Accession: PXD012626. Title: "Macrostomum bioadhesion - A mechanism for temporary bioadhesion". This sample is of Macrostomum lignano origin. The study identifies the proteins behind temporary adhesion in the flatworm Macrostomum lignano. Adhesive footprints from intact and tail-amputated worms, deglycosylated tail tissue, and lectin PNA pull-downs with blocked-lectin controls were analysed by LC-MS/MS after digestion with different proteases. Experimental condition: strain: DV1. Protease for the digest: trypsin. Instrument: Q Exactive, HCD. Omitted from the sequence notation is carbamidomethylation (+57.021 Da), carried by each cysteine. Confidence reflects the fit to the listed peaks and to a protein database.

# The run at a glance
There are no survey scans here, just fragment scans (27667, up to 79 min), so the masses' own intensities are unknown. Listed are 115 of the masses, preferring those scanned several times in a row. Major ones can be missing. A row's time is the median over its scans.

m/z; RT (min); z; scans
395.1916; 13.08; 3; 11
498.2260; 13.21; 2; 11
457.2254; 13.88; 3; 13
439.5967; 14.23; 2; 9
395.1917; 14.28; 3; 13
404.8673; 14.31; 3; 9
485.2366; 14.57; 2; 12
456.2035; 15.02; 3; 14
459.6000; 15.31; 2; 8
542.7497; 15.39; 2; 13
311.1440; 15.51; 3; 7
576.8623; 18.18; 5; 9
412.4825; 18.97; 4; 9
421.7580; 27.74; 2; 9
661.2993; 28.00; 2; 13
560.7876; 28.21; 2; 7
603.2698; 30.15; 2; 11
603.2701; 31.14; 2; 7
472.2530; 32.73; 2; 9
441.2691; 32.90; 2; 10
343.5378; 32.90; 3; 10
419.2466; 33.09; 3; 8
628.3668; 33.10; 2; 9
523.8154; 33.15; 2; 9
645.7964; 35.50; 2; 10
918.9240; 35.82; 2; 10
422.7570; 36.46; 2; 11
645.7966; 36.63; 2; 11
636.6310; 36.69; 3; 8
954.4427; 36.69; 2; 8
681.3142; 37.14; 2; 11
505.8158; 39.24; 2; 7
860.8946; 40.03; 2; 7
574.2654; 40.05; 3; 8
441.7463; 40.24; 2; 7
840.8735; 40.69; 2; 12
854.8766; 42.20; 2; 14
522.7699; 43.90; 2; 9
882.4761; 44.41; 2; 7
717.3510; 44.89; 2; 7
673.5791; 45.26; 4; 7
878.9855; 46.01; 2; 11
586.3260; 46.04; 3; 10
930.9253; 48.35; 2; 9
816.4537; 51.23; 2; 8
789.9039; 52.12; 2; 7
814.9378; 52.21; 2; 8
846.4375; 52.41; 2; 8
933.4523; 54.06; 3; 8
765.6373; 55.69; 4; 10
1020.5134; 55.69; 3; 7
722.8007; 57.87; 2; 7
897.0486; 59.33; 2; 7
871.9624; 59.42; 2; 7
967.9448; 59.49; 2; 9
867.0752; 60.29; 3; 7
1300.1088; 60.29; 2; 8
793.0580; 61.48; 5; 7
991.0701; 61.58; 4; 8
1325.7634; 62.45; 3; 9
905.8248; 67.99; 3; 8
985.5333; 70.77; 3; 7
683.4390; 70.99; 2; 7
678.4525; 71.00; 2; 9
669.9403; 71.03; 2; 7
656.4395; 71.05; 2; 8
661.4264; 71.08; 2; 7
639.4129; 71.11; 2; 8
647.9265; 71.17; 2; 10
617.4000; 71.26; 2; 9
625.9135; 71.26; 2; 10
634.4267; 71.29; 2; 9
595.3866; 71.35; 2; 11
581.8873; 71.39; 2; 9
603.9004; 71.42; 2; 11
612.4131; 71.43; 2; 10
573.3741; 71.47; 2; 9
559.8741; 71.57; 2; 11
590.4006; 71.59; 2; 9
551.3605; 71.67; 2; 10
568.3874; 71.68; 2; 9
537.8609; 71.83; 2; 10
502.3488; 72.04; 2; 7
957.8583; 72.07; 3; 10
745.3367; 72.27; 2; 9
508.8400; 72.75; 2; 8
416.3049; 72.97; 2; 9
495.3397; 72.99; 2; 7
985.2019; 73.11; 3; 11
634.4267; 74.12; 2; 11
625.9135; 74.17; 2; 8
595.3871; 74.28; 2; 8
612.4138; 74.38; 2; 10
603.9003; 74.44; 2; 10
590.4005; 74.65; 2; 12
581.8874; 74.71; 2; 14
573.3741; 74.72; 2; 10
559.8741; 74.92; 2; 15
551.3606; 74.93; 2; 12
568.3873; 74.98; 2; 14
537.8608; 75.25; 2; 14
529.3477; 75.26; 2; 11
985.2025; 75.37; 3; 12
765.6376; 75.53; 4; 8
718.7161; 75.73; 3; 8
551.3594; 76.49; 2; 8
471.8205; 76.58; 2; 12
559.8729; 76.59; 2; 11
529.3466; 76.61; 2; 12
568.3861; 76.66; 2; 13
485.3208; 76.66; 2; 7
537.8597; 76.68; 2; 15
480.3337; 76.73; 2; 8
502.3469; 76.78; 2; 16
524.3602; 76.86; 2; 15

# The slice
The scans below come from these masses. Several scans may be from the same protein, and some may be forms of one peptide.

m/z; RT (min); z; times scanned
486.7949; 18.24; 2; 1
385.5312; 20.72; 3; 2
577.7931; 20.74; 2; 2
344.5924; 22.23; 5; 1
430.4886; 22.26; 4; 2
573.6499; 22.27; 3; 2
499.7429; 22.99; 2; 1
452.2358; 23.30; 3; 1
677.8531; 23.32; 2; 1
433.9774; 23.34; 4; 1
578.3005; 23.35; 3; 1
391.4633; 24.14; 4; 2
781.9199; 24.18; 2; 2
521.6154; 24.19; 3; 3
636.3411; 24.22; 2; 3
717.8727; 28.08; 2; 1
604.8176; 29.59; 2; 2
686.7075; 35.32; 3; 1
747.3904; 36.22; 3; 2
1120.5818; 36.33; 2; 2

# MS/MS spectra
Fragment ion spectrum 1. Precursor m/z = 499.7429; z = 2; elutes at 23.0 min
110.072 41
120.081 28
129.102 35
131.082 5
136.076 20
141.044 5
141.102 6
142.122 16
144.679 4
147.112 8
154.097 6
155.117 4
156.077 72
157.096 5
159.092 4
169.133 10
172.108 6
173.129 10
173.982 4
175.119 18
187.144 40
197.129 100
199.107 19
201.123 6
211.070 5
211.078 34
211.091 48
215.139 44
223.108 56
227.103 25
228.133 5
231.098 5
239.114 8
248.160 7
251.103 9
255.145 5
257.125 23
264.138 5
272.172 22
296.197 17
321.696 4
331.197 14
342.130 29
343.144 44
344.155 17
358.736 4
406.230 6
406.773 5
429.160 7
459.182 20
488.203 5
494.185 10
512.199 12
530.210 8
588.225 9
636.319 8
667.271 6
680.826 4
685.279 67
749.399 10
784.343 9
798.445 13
Likeliest peptide: ITVPEDSTH
Probability: 99%
From: VWFD domain-containing protein (A0A1I8JE62)
Explained peaks: 110.072 Imm-H, 156.077 y_1, 173.129 int. TV-28, 187.144 a_2, 197.129 b_2-18, 199.107 int. PE-28, 201.123 int. TV, 215.139 b_2, 227.103 int. PE, 239.114 y_2-18, 257.125 y_2, 296.197 b_3-18, 342.130 int. PED, 343.144 y_6^2+, 344.155 y_3, 429.160 int. PEDS, 459.182 y_4, 530.210 int. PEDST, 588.225 y_5, 667.271 y_6-18, 685.279 y_6, 784.343 y_7

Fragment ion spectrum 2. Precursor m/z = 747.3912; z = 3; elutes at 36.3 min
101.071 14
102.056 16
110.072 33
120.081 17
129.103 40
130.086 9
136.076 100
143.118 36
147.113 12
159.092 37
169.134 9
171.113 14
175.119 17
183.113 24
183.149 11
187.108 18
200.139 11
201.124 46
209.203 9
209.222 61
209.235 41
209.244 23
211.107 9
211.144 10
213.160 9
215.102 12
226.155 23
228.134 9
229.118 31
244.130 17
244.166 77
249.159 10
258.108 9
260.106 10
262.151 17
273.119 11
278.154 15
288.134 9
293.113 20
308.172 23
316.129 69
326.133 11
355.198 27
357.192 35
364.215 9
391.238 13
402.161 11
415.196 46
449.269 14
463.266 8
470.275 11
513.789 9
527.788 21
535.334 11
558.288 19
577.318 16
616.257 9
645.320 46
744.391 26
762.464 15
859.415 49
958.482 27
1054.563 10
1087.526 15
Likeliest peptide: AVHKVNLYEVEVDVSGQEPK
Probability: 99%
From: VWFD domain-containing protein (A0A1I8JE62)
Explained peaks: 101.071 Imm-Q, 102.056 Imm-E, 110.072 Imm-H, 129.103 y_1-18, 130.086 y_1-17, 136.076 Imm-Y, 143.118 a_2, 147.113 y_1, 171.113 b_2, 187.108 y_3^2+, 200.139 int. NL-28, 201.124 int. EV-28, 211.107 int. EV-18, 215.102 int. VD, 226.155 y_2-18, 228.134 int. NL, 229.118 int. EV, 244.130 int. VSG, 244.166 y_2, 258.108 int. QE, 273.119 int. SGQ, 293.113 int. YE, 308.172 b_3, 355.198 y_3-18, 402.161 int. SGQE, 463.266 b_8^2+, 527.788 b_9^2+, 535.334 b_5, 558.288 y_5, 577.318 b_10^2+, 645.320 y_6, 744.391 y_7, 762.464 b_7, 859.415 y_8, 958.482 y_9, 1054.563 b_9, 1087.526 y_10

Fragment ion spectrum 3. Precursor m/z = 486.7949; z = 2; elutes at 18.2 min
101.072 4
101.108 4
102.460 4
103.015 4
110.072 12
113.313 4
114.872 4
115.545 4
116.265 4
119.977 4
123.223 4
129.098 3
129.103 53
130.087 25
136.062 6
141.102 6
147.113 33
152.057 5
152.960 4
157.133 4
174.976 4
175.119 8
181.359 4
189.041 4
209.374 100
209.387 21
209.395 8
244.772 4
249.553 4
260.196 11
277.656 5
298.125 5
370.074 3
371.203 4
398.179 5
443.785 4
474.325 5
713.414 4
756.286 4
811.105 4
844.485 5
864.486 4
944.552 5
Likeliest peptide: KNQQTLLK
Probability: 98%
From: VWFD domain-containing protein (A0A1I8JE62)
Explained peaks: 101.072 Imm-Q, 101.108 a_1, 129.103 y_1-18, 130.087 y_1-17, 147.113 y_1, 260.196 y_2, 371.203 b_3, 474.325 y_4, 713.414 y_6-17, 844.485 y_7

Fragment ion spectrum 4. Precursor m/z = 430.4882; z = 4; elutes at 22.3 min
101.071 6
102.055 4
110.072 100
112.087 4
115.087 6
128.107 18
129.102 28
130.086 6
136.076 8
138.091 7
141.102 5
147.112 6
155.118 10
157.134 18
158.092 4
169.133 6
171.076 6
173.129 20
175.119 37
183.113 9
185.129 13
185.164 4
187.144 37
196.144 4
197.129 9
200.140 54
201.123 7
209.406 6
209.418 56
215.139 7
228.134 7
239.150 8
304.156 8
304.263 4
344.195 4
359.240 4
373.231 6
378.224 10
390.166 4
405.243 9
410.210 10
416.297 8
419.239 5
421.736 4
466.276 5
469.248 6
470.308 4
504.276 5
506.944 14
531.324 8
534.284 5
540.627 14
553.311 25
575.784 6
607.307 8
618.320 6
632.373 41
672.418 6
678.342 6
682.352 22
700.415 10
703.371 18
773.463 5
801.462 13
Likeliest peptide: VTIVRPYAHESYKR
Probability: 99%
From: VWFD domain-containing protein (A0A1I8JE62)
Explained peaks: 102.055 Imm-E, 110.072 Imm-H, 112.087 Imm-R-17, 136.076 Imm-Y, 158.092 y_1-17, 173.129 a_2, 175.119 y_1, 183.113 b_2-18, 201.123 b_2, 410.210 y_6^2+, 466.276 y_3, 469.248 y_11^3+, 470.308 int. TIVR, 506.944 y_12^3+, 540.627 y_13^3+, 553.311 y_4, 575.784 y_9^2+, 682.352 y_5, 703.371 y_11^2+

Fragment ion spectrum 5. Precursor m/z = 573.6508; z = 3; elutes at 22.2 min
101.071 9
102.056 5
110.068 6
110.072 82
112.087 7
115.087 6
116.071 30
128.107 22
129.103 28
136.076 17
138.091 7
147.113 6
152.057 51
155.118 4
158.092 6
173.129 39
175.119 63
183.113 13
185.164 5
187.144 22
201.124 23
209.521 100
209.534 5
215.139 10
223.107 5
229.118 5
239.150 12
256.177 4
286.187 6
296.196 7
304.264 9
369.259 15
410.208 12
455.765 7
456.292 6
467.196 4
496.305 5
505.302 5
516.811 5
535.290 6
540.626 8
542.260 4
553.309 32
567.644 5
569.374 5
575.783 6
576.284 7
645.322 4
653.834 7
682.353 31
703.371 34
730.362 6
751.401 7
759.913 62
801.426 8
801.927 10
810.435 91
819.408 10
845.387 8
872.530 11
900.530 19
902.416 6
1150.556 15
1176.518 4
The same neutral mass as scan 4, in a different charge state and at about the same time. Shared peaks include scan 4's b_2, y_1, y_4, y_5, y_6^2+, y_9^2+, y_11^2+ and y_13^3+.
Likeliest peptide: VTIVRPYAHESYKR
Probability: 99%
From: VWFD domain-containing protein (A0A1I8JE62)
Explained peaks: 102.056 Imm-E, 110.072 Imm-H, 112.087 Imm-R-17, 136.076 Imm-Y, 158.092 y_1-17, 173.129 a_2, 175.119 y_1, 183.113 b_2-18, 187.144 int. TI-28, 201.124 b_2, 215.139 int. TI, 256.177 int. VR, 286.187 y_2-17, 296.196 b_3-18, 369.259 int. IVR, 410.208 y_6^2+, 540.626 y_13^3+, 553.309 y_4, 567.644 precursor-18^3+, 569.374 b_5, 575.783 y_9^2+, 576.284 y_9^2+ isotope, 645.322 y_10-17^2+, 653.834 y_10^2+, 682.353 y_5, 703.371 y_11^2+, 751.401 y_12-17^2+, 759.913 y_12^2+, 801.426 y_13-18^2+, 801.927 y_13-17^2+, 810.435 y_13^2+, 819.408 y_6, 872.530 a_8, 900.530 b_8, 1150.556 y_9

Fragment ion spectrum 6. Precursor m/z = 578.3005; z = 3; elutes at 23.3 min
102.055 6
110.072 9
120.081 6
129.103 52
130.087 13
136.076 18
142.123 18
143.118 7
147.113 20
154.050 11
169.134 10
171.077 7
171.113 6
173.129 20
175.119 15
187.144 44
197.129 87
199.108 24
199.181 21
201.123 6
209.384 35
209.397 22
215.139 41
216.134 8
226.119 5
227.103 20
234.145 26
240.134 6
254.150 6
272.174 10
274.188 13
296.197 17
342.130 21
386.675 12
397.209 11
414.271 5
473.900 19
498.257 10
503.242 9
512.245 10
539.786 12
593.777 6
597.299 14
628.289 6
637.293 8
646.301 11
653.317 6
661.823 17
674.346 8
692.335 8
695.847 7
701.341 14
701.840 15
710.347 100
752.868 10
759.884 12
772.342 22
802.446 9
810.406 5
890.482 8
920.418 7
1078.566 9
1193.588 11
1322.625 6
Relative to scan 1, the neutral mass is about 734.41 Da heavier. Recurring here: scan 1's b_2. Shifted by that mass, divided by the ion's charge: that scan's y_1 to 890.482 (y_7 here), y_3 to 1078.566 (y_9 here), y_4 to 1193.588 (y_10 here), y_5 to 1322.625 (y_11 here), y_6^2+ to 710.347 (y_12^2+ here).
Likeliest peptide: ITVPEDSTHRVTYSK
Probability: 99%
From: VWFD domain-containing protein (A0A1I8JE62)
Explained peaks: 102.055 Imm-E, 110.072 Imm-H, 129.103 y_1-18, 130.087 y_1-17, 136.076 Imm-Y, 147.113 y_1, 173.129 int. TV-28, 187.144 a_2, 197.129 b_2-18, 199.108 y_3^2+, 201.123 int. TV, 215.139 b_2, 216.134 y_2-18, 227.103 int. PE, 234.145 y_2, 296.197 b_3-18, 342.130 int. PED, 397.209 y_3, 473.900 y_12^3+, 498.257 y_4, 539.786 y_9^2+, 597.299 y_10^2+, 661.823 y_11^2+, 701.341 y_12-18^2+, 701.840 y_12-17^2+, 710.347 y_12^2+, 759.884 y_13^2+, 810.406 y_14^2+, 890.482 y_7, 1078.566 y_9, 1193.588 y_10, 1322.625 y_11

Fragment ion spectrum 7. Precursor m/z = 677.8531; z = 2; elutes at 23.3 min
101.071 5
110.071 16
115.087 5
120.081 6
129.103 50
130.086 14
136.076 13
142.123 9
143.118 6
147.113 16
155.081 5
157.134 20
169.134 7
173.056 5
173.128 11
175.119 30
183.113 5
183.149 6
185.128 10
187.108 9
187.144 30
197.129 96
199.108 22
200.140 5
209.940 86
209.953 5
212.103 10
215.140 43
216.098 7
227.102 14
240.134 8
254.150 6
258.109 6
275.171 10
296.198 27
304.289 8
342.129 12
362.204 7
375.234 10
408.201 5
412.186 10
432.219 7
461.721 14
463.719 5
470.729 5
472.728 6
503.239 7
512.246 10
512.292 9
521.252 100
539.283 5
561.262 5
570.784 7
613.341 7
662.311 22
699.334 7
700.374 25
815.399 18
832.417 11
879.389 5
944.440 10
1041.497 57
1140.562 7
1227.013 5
Against scan 1, this peptide measures about 356.22 Da heavier. Recurring here: scan 1's b_2. Moved by the same mass: that scan's y_1 to 512.292 (y_4 here), y_2 to 613.341 (y_5 here), y_3 to 700.374 (y_6 here), y_4 to 815.399 (y_7 here), y_5 to 944.440 (y_8 here).
Likeliest peptide: ITVPEDSTHRVT
Probability: 99%
From: VWFD domain-containing protein (A0A1I8JE62)
Explained peaks: 110.071 Imm-H, 187.144 a_2, 197.129 b_2-18, 199.108 int. PE-28, 215.140 b_2, 227.102 int. PE, 296.198 b_3-18, 342.129 int. PED, 375.234 y_3, 408.201 y_7^2+, 463.719 y_8-18^2+, 472.728 y_8^2+, 512.246 y_9-18^2+, 512.292 y_4, 521.252 y_9^2+, 570.784 y_10^2+, 613.341 y_5, 700.374 y_6, 815.399 y_7, 944.440 y_8, 1041.497 y_9, 1140.562 y_10

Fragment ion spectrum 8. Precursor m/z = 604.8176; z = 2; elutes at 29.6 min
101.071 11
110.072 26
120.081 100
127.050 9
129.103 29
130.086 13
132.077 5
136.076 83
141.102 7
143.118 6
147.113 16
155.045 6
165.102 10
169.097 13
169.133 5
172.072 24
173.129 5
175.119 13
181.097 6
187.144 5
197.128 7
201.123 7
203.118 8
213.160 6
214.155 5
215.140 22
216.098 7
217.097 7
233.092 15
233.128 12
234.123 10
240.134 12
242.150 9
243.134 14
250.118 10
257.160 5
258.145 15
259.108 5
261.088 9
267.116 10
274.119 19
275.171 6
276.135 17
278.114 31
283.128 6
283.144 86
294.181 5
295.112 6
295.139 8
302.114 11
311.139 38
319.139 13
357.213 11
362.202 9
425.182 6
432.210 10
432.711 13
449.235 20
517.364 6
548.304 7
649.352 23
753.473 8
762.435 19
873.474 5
Likeliest peptide: GNFQLTVSSQK
Probability: 99%
From: VWFD domain-containing protein (A0A1I8JE62)
Explained peaks: 101.071 Imm-Q, 120.081 Imm-F, 129.103 y_1-18, 130.086 y_1-17, 147.113 y_1, 155.045 b_2-17, 172.072 b_2, 257.160 y_2-18, 258.145 y_2-17, 275.171 y_2, 302.114 b_3-17, 319.139 b_3, 362.202 y_3, 432.210 y_4-17, 449.235 y_4, 548.304 y_5, 649.352 y_6, 762.435 y_7, 873.474 y_8-17

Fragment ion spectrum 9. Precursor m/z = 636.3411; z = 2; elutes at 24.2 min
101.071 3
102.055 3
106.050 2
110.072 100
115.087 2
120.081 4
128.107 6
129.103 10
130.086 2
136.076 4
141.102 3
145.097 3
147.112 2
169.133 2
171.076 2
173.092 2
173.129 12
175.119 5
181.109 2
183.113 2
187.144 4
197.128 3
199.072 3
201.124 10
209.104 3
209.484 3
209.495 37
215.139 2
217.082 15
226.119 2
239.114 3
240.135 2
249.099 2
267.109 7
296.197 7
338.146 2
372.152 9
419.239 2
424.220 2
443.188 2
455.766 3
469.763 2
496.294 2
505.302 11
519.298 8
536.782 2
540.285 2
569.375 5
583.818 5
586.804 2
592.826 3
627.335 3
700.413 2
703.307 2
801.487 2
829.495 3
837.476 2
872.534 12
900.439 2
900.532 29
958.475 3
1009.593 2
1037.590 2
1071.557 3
Compared with scan 5, this peptide measures about 447.26 Da lighter. Shared peaks include that scan's b_2, b_5 and b_8. Moved by the same mass, divided by the ion's charge: scan 5's y_4 to 106.050 (y_1 here), y_6 to 372.152 (y_3 here), y_9 to 703.307 (y_6 here), y_13^2+ to 586.804 (y_10^2+ here).
Likeliest peptide: VTIVRPYAHES
Probability: 99%
From: VWFD domain-containing protein (A0A1I8JE62)
Explained peaks: 102.055 Imm-E, 106.050 y_1, 110.072 Imm-H, 136.076 Imm-Y, 173.129 a_2, 181.109 int. AH-28, 183.113 b_2-18, 187.144 int. TI-28, 197.128 int. TI-18, 201.124 b_2, 209.104 int. AH, 215.139 int. TI, 217.082 y_2-18, 239.114 int. HE-28, 249.099 int. HE-18, 267.109 int. HE, 296.197 b_3-18, 338.146 int. AHE, 372.152 y_3, 443.188 y_4, 519.298 b_9^2+, 569.375 b_5, 583.818 b_10^2+, 586.804 y_10^2+, 627.335 precursor-18^2+, 703.307 y_6, 829.495 b_7, 872.534 a_8, 900.532 b_8, 958.475 y_8, 1009.593 a_9, 1037.590 b_9, 1071.557 y_9

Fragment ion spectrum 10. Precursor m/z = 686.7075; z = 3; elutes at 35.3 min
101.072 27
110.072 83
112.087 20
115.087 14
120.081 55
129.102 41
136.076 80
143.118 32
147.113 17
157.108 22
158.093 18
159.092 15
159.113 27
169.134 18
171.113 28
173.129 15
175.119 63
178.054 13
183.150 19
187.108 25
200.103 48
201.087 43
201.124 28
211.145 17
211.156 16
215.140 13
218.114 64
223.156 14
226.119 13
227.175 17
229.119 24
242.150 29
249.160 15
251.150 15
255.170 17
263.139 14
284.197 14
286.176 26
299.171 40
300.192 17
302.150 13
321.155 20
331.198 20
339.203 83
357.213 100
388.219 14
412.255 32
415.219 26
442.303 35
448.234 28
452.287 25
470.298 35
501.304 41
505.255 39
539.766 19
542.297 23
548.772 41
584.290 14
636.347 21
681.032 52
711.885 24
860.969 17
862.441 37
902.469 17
Likeliest peptide: RVGLCQVNRLPEALNYR
Probability: 90%
From: VWFD domain-containing protein (A0A1I8JE62)
Explained peaks: 101.072 Imm-Q, 112.087 Imm-R-17, 120.081 b_2-17^2+, 136.076 Imm-Y, 157.108 y_1-18, 158.093 y_1-17, 175.119 y_1, 299.171 int. ALN, 321.155 y_2-17, 542.297 b_9^2+, 636.347 y_5, 681.032 precursor-17^3+, 711.885 b_12^2+, 860.969 b_15^2+, 862.441 y_7

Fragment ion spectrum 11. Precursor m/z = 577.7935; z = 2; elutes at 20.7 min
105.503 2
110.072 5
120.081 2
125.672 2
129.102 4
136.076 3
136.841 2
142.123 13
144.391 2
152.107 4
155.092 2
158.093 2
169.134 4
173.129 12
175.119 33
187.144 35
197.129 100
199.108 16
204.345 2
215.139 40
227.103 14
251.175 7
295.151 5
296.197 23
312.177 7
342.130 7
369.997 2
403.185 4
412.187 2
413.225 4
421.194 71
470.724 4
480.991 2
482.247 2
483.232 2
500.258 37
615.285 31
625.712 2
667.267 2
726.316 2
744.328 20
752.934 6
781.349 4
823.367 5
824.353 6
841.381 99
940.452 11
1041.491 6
Relative to scan 1, this peptide measures about 156.10 Da heavier. The peaks in common include scan 1's b_2. Shifted by that mass: scan 1's y_1 to 312.177 (y_2 here), y_2 to 413.225 (y_3 here), y_3 to 500.258 (y_4 here), y_4 to 615.285 (y_5 here), y_5 to 744.328 (y_6 here).
Likeliest peptide: ITVPEDSTHR
Probability: 99%
From: VWFD domain-containing protein (A0A1I8JE62)
Explained peaks: 110.072 Imm-H, 158.093 y_1-17, 175.119 y_1, 187.144 a_2, 197.129 b_2-18, 199.108 int. PE-28, 215.139 b_2, 227.103 int. PE, 295.151 y_2-17, 296.197 b_3-18, 312.177 y_2, 342.130 int. PED, 412.187 y_7-18^2+, 413.225 y_3, 421.194 y_7^2+, 470.724 y_8^2+, 482.247 y_4-18, 483.232 y_4-17, 500.258 y_4, 615.285 y_5, 667.267 int. PEDSTH, 726.316 y_6-18, 744.328 y_6, 823.367 y_7-18, 824.353 y_7-17, 841.381 y_7, 940.452 y_8, 1041.491 y_9

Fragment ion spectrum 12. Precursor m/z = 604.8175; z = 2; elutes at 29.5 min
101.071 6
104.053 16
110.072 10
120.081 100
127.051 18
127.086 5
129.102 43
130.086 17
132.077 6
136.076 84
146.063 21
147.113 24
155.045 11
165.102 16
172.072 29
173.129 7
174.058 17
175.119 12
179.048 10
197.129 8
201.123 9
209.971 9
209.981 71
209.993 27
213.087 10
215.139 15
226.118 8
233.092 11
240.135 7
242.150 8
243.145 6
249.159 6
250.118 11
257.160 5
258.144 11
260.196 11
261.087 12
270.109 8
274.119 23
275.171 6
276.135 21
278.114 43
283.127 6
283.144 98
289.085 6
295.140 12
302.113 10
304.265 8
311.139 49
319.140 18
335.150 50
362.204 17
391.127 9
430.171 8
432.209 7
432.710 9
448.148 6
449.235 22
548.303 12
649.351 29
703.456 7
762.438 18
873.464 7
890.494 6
Same precursor as scan 8 and at about the same time. Shared peaks include that scan's b_3, y_1, y_2, y_3, y_4, y_5, y_6 and y_7.
Likeliest peptide: GNFQLTVSSQK
Probability: 99%
From: VWFD domain-containing protein (A0A1I8JE62)
Explained peaks: 101.071 Imm-Q, 120.081 Imm-F, 129.102 y_1-18, 130.086 y_1-17, 147.113 y_1, 155.045 b_2-17, 172.072 b_2, 257.160 y_2-18, 258.144 y_2-17, 275.171 y_2, 302.113 b_3-17, 319.140 b_3, 362.204 y_3, 430.171 b_4-17, 432.209 y_4-17, 449.235 y_4, 548.303 y_5, 649.351 y_6, 762.438 y_7, 873.464 y_8-17, 890.494 y_8

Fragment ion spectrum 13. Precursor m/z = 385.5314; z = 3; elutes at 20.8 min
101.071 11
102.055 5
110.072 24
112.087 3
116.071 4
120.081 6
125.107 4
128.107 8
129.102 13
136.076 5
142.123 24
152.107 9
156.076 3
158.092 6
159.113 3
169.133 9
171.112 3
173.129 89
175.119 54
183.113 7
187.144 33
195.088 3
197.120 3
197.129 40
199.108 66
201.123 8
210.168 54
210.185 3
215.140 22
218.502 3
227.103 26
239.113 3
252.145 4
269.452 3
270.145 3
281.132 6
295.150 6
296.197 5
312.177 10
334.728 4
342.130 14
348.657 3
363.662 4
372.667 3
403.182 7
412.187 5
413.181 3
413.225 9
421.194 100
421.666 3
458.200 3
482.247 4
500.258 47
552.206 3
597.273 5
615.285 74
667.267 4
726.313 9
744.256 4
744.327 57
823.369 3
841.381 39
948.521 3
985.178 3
Same neutral mass as scan 11, at another charge and at about the same time. Recurring here: scan 11's y_1, y_2, y_3, y_4, y_5, y_6, y_7 and y_7^2+.
Likeliest peptide: ITVPEDSTHR
Probability: 99%
From: VWFD domain-containing protein (A0A1I8JE62)
Explained peaks: 102.055 Imm-E, 110.072 Imm-H, 112.087 Imm-R-17, 158.092 y_1-17, 173.129 int. TV-28, 175.119 y_1, 183.113 int. TV-18, 187.144 a_2, 197.129 b_2-18, 199.108 int. PE-28, 201.123 int. TV, 215.140 b_2, 227.103 int. PE, 239.113 int. TH, 281.132 y_7^3+, 295.150 y_2-17, 296.197 b_3-18, 312.177 y_2, 342.130 int. PED, 363.662 y_6-18^2+, 372.667 y_6^2+, 412.187 y_7-18^2+, 413.225 y_3, 421.194 y_7^2+, 482.247 y_4-18, 500.258 y_4, 597.273 y_5-18, 615.285 y_5, 667.267 int. PEDSTH, 726.313 y_6-18, 744.327 y_6, 823.369 y_7-18, 841.381 y_7

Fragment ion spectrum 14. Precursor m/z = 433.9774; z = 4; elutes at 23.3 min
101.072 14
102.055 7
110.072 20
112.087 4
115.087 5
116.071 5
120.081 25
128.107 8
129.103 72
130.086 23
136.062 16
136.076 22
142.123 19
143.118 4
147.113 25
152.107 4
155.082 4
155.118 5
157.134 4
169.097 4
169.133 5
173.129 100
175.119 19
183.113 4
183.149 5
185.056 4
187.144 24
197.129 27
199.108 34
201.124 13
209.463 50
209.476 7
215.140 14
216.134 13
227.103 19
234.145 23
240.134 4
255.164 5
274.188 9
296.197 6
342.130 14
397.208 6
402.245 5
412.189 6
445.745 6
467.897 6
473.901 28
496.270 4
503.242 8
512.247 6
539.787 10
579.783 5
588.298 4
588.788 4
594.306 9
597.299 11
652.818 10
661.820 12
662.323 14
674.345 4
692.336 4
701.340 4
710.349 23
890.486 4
The same neutral mass as scan 6, in a different charge state and at about the same time. Recurring here: scan 6's y_3, y_3^2+, y_7, y_9^2+, y_10^2+, y_11^2+, y_12^2+ and y_12^3+.
Likeliest peptide: ITVPEDSTHRVTYSK
Probability: 99%
From: VWFD domain-containing protein (A0A1I8JE62)
Explained peaks: 102.055 Imm-E, 110.072 Imm-H, 112.087 Imm-R-17, 129.103 y_1-18, 130.086 y_1-17, 136.076 Imm-Y, 147.113 y_1, 173.129 int. TV-28, 183.113 int. TV-18, 187.144 a_2, 197.129 b_2-18, 199.108 y_3^2+, 201.124 int. TV, 215.140 b_2, 216.134 y_2-18, 227.103 int. PE, 234.145 y_2, 296.197 b_3-18, 342.130 int. PED, 397.208 y_3, 445.745 y_7^2+, 473.901 y_12^3+, 496.270 y_8^2+, 539.787 y_9^2+, 588.298 y_10-18^2+, 588.788 y_10-17^2+, 597.299 y_10^2+, 652.818 y_11-18^2+, 661.820 y_11^2+, 662.323 y_11^2+ isotope, 701.340 y_12-18^2+, 710.349 y_12^2+, 890.486 y_7

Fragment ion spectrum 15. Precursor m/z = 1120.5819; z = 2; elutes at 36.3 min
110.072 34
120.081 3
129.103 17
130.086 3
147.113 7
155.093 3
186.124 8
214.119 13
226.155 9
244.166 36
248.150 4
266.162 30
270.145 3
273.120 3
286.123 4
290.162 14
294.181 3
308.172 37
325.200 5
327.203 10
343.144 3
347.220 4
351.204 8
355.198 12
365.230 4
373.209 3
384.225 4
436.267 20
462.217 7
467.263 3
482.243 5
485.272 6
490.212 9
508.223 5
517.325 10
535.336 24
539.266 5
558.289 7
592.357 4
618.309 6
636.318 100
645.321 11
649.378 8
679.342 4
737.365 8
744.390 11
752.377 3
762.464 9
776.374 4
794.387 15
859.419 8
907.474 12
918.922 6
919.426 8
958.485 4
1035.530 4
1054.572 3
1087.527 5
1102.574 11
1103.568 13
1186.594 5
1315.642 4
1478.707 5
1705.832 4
Same neutral mass as scan 2, in a different charge state and at about the same time. Recurring here: scan 2's y_1, y_2, y_5, y_6, y_7, y_8, y_9 and y_10.
Likeliest peptide: AVHKVNLYEVEVDVSGQEPK
Probability: 99%
From: VWFD domain-containing protein (A0A1I8JE62)
Explained peaks: 110.072 Imm-H, 129.103 y_1-18, 130.086 y_1-17, 147.113 y_1, 186.124 int. VN-28, 214.119 int. VN, 226.155 y_2-18, 244.166 y_2, 266.162 int. HK, 273.120 int. SGQ, 290.162 b_3-18, 308.172 b_3, 327.203 int. VNL, 355.198 y_3-18, 365.230 int. VHK, 373.209 y_3, 436.267 b_4, 517.325 b_5-18, 535.336 b_5, 558.289 y_5, 645.321 y_6, 649.378 b_6, 744.390 y_7, 762.464 b_7, 859.419 y_8, 958.485 y_9, 1035.530 y_18^2+, 1054.572 b_9, 1087.527 y_10, 1186.594 y_11, 1315.642 y_12, 1478.707 y_13, 1705.832 y_15

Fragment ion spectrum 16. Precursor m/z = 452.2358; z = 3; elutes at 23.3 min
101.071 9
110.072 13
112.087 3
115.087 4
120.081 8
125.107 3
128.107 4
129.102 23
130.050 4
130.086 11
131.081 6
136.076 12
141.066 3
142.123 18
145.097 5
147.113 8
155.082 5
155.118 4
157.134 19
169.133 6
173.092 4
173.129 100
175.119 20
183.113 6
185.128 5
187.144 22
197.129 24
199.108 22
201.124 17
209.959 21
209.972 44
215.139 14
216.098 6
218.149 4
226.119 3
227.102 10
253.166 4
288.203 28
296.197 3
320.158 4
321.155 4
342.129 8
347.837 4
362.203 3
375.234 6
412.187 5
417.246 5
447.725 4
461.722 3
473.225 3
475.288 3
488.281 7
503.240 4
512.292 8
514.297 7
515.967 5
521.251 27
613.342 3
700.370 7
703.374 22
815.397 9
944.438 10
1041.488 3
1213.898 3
The same neutral mass as scan 7, in a different charge state and at about the same time. The peaks in common include scan 7's y_3, y_4, y_5, y_6, y_7, y_8, y_9 and y_9^2+.
Likeliest peptide: ITVPEDSTHRVT
Probability: 99%
From: VWFD domain-containing protein (A0A1I8JE62)
Explained peaks: 110.072 Imm-H, 112.087 Imm-R-17, 187.144 a_2, 197.129 b_2-18, 201.124 y_2-18, 215.139 b_2, 296.197 b_3-18, 342.129 int. PED, 347.837 y_9^3+, 375.234 y_3, 512.292 y_4, 521.251 y_9^2+, 613.342 y_5, 700.370 y_6, 815.397 y_7, 944.438 y_8, 1041.488 y_9

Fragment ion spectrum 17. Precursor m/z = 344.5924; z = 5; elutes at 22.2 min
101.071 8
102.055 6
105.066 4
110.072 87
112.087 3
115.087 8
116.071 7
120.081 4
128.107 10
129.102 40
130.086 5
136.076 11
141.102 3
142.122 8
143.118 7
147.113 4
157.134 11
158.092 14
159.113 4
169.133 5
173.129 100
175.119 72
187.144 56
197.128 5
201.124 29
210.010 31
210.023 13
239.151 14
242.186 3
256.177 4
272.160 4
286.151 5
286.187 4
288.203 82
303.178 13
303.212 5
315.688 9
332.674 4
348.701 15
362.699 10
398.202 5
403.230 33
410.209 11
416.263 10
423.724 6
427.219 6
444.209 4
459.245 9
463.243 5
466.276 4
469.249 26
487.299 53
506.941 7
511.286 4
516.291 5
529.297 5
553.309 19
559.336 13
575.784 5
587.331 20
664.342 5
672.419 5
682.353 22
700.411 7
Same neutral mass as scan 4, in a different charge state and at about the same time. Recurring here: scan 4's y_1, y_3, y_4, y_5, y_6^2+, y_9^2+, y_11^3+ and y_12^3+.
Likeliest peptide: VTIVRPYAHESYKR
Probability: 99%
From: VWFD domain-containing protein (A0A1I8JE62)
Explained peaks: 102.055 Imm-E, 110.072 Imm-H, 112.087 Imm-R-17, 136.076 Imm-Y, 158.092 y_1-17, 173.129 a_2, 175.119 y_1, 201.124 b_2, 256.177 int. VR, 286.187 y_2-17, 303.212 y_2, 332.674 y_5-18^2+, 410.209 y_6^2+, 466.276 y_3, 469.249 y_11^3+, 506.941 y_12^3+, 516.291 int. VRPY, 553.309 y_4, 575.784 y_9^2+, 664.342 y_5-18, 682.353 y_5

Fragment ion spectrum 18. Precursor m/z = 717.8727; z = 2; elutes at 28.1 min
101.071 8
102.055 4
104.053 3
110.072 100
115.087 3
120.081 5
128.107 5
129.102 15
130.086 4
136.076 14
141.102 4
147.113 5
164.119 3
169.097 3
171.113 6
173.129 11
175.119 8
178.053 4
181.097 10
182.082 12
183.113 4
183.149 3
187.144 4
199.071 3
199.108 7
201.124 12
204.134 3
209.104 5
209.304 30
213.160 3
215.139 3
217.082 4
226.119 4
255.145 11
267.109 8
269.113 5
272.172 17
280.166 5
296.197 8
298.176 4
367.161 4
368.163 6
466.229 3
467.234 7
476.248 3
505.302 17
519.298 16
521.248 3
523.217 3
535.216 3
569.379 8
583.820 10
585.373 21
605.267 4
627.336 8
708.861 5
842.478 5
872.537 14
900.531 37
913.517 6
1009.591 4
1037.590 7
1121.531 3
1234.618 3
Against scan 9, this peptide measures about 163.06 Da heavier. The peaks in common include that scan's b_2, b_5, b_8, b_9, b_9^2+ and b_10^2+. Shifted by that mass: scan 9's y_1 to 269.113 (y_2 here), y_3 to 535.216 (y_4 here), y_8 to 1121.531 (y_9 here), y_9 to 1234.618 (y_10 here).
Likeliest peptide: VTIVRPYAHESY
Probability: 99%
From: VWFD domain-containing protein (A0A1I8JE62)
Explained peaks: 102.055 Imm-E, 110.072 Imm-H, 136.076 Imm-Y, 173.129 a_2, 182.082 y_1, 183.113 b_2-18, 187.144 int. TI-28, 199.071 int. ES-18, 201.124 b_2, 209.104 int. AH, 213.160 int. IV, 215.139 int. TI, 217.082 int. ES, 267.109 int. HE, 269.113 y_2, 296.197 b_3-18, 519.298 b_9^2+, 535.216 y_4, 569.379 b_5, 583.820 b_10^2+, 627.336 b_11^2+, 708.861 precursor-18^2+, 872.537 a_8, 900.531 b_8, 1009.591 a_9, 1037.590 b_9, 1121.531 y_9, 1234.618 y_10

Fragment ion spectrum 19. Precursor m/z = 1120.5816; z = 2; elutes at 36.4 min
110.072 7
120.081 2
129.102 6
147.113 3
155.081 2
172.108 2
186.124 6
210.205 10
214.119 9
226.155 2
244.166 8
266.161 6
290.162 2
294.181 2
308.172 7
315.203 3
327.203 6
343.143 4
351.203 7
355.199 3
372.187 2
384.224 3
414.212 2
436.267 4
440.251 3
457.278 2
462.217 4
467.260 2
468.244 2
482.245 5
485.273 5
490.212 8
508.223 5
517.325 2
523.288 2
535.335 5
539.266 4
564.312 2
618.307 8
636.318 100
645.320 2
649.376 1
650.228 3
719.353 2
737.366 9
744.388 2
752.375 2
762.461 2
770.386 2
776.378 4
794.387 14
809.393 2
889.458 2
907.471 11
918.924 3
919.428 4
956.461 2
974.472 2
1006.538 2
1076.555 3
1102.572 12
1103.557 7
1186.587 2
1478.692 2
Same precursor as scan 15 and at about the same time. The peaks in common include scan 15's b_6, b_7, y_1, y_2, y_6, y_7, y_11 and y_13.
Likeliest peptide: AVHKVNLYEVEVDVSGQEPK
Probability: 99%
From: VWFD domain-containing protein (A0A1I8JE62)
Explained peaks: 110.072 Imm-H, 129.102 y_1-18, 147.113 y_1, 226.155 y_2-18, 244.166 y_2, 290.162 b_3-18, 308.172 b_3, 355.199 y_3-18, 436.267 b_4, 517.325 b_5-18, 535.335 b_5, 645.320 y_6, 649.376 b_6, 744.388 y_7, 762.461 b_7, 1076.555 y_19-17^2+, 1186.587 y_11, 1478.692 y_13

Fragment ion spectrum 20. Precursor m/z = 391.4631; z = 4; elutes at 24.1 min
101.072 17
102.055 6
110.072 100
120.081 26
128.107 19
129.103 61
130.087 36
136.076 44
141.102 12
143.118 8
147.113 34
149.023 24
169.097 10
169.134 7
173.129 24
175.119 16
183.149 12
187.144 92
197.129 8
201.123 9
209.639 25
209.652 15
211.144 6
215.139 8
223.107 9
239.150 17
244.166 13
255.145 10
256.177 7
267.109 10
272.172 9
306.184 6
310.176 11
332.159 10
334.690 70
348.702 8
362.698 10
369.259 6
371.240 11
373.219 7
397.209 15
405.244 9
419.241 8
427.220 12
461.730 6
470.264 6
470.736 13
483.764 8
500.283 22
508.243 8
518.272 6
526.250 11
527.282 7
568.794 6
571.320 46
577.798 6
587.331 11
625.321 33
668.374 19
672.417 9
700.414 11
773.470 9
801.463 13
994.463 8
Against scan 18, the neutral mass is about 128.09 Da heavier. Shared peaks include that scan's b_2. Shifted by that mass: that scan's y_1 to 310.176 (y_2 here), y_2 to 397.209 (y_3 here).
Likeliest peptide: VTIVRPYAHESYK
Probability: 99%
From: VWFD domain-containing protein (A0A1I8JE62)
Explained peaks: 102.055 Imm-E, 110.072 Imm-H, 129.103 y_1-18, 130.087 y_1-17, 136.076 Imm-Y, 147.113 y_1, 173.129 a_2, 201.123 b_2, 310.176 y_2, 332.159 y_5^2+, 369.259 int. IVR, 397.209 y_3, 508.243 y_4-18, 526.250 y_4, 625.321 y_10^2+, 994.463 y_8

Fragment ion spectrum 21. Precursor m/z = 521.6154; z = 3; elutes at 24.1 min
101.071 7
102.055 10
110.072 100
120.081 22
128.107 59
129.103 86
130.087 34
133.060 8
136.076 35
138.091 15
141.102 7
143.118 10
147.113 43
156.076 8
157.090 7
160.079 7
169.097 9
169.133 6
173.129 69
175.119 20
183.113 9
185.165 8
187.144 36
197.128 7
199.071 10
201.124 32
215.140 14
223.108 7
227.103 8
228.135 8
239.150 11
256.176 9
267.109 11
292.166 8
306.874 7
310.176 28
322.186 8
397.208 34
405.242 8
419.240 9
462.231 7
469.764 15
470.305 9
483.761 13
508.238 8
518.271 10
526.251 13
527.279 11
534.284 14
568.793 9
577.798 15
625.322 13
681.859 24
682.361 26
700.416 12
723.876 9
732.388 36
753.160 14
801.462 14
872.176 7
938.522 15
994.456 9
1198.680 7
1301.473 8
Same neutral mass as scan 20, in a different charge state and at about the same time. The peaks in common include scan 20's b_2, y_1, y_2, y_3, y_4, y_8 and y_10^2+.
Likeliest peptide: VTIVRPYAHESYK
Probability: 99%
From: VWFD domain-containing protein (A0A1I8JE62)
Explained peaks: 102.055 Imm-E, 110.072 Imm-H, 129.103 y_1-18, 130.087 y_1-17, 136.076 Imm-Y, 147.113 y_1, 173.129 a_2, 183.113 b_2-18, 187.144 int. TI-28, 197.128 int. TI-18, 201.124 b_2, 215.140 int. TI, 256.176 int. VR, 267.109 int. HE, 292.166 y_2-18, 310.176 y_2, 397.208 y_3, 470.305 int. TIVR, 508.238 y_4-18, 526.251 y_4, 625.322 y_10^2+, 681.859 y_11^2+, 682.361 y_11^2+ isotope, 723.876 y_12-17^2+, 732.388 y_12^2+, 994.456 y_8

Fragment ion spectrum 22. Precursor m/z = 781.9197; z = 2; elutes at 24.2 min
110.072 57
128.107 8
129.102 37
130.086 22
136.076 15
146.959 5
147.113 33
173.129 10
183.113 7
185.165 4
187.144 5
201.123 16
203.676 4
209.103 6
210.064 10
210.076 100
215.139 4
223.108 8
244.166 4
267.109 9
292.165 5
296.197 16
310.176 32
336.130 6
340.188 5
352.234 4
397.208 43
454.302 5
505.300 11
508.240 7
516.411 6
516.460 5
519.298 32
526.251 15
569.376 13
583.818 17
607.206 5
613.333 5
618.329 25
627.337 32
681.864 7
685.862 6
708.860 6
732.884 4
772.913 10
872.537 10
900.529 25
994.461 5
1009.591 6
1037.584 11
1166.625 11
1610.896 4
The same neutral mass as scan 21, at another charge and at about the same time. Shared peaks include that scan's b_2, y_1, y_2, y_3, y_4, y_8 and y_11^2+.
Likeliest peptide: VTIVRPYAHESYK
Probability: 99%
From: VWFD domain-containing protein (A0A1I8JE62)
Explained peaks: 110.072 Imm-H, 129.102 y_1-18, 130.086 y_1-17, 136.076 Imm-Y, 147.113 y_1, 173.129 a_2, 183.113 b_2-18, 187.144 int. TI-28, 201.123 b_2, 209.103 int. AH, 215.139 int. TI, 267.109 int. HE, 292.165 y_2-18, 296.197 b_3-18, 310.176 y_2, 397.208 y_3, 508.240 y_4-18, 519.298 b_9^2+, 526.251 y_4, 569.376 b_5, 583.818 b_10^2+, 618.329 b_11-18^2+, 627.337 b_11^2+, 681.864 y_11^2+, 708.860 b_12^2+, 772.913 precursor-18^2+, 872.537 a_8, 900.529 b_8, 994.461 y_8, 1009.591 a_9, 1037.584 b_9, 1166.625 b_10

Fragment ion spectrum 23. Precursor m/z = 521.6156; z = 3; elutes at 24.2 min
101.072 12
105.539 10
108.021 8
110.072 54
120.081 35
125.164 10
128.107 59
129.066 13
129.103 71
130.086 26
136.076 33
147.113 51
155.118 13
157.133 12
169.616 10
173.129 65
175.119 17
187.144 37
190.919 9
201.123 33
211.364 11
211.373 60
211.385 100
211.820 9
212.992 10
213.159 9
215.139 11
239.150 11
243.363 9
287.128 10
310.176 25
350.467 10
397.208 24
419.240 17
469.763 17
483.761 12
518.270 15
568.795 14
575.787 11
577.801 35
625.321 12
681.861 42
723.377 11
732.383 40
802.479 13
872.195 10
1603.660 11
The same neutral mass as scan 22, at another charge and at about the same time. Shared peaks include that scan's b_2, y_1, y_2, y_3 and y_11^2+.
Likeliest peptide: VTIVRPYAHESYK
Probability: 99%
From: VWFD domain-containing protein (A0A1I8JE62)
Explained peaks: 110.072 Imm-H, 129.103 y_1-18, 130.086 y_1-17, 136.076 Imm-Y, 147.113 y_1, 173.129 a_2, 201.123 b_2, 310.176 y_2, 397.208 y_3, 575.787 y_9^2+, 625.321 y_10^2+, 681.861 y_11^2+, 723.377 y_12-18^2+, 732.383 y_12^2+

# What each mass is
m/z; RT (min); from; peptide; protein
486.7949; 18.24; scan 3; KNQQTLLK; VWFD domain-containing protein (A0A1I8JE62)
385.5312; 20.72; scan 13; ITVPEDSTHR; VWFD domain-containing protein (A0A1I8JE62)
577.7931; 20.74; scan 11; ITVPEDSTHR; VWFD domain-containing protein (A0A1I8JE62)
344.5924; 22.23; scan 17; VTIVRPYAHESYKR; VWFD domain-containing protein (A0A1I8JE62)
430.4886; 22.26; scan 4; VTIVRPYAHESYKR; VWFD domain-containing protein (A0A1I8JE62)
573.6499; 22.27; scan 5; VTIVRPYAHESYKR; VWFD domain-containing protein (A0A1I8JE62)
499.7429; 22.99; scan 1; ITVPEDSTH; VWFD domain-containing protein (A0A1I8JE62)
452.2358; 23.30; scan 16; ITVPEDSTHRVT; VWFD domain-containing protein (A0A1I8JE62)
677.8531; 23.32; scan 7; ITVPEDSTHRVT; VWFD domain-containing protein (A0A1I8JE62)
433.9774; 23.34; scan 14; ITVPEDSTHRVTYSK; VWFD domain-containing protein (A0A1I8JE62)
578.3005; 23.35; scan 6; ITVPEDSTHRVTYSK; VWFD domain-containing protein (A0A1I8JE62)
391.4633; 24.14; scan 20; VTIVRPYAHESYK; VWFD domain-containing protein (A0A1I8JE62)
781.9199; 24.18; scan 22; VTIVRPYAHESYK; VWFD domain-containing protein (A0A1I8JE62)
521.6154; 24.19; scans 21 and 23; VTIVRPYAHESYK; VWFD domain-containing protein (A0A1I8JE62)
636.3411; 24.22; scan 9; VTIVRPYAHES; VWFD domain-containing protein (A0A1I8JE62)
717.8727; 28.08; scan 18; VTIVRPYAHESY; VWFD domain-containing protein (A0A1I8JE62)
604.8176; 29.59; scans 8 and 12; GNFQLTVSSQK; VWFD domain-containing protein (A0A1I8JE62)
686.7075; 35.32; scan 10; RVGLCQVNRLPEALNYR; VWFD domain-containing protein (A0A1I8JE62)
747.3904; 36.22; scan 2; AVHKVNLYEVEVDVSGQEPK; VWFD domain-containing protein (A0A1I8JE62)
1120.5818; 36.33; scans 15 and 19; AVHKVNLYEVEVDVSGQEPK; VWFD domain-containing protein (A0A1I8JE62)

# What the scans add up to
- Scans 1, 2, 3, 4, 5, 6, 7, 8, 9, 10, 11, 12, 13, 14, 15, 16, 17, 18, 19, 20, 21, 22 and 23: 12 peptides of VWFD domain-containing protein (A0A1I8JE62). These scans cover residues 1927-1949, 1968-1978 and 1981-2030 of its 2081 residues.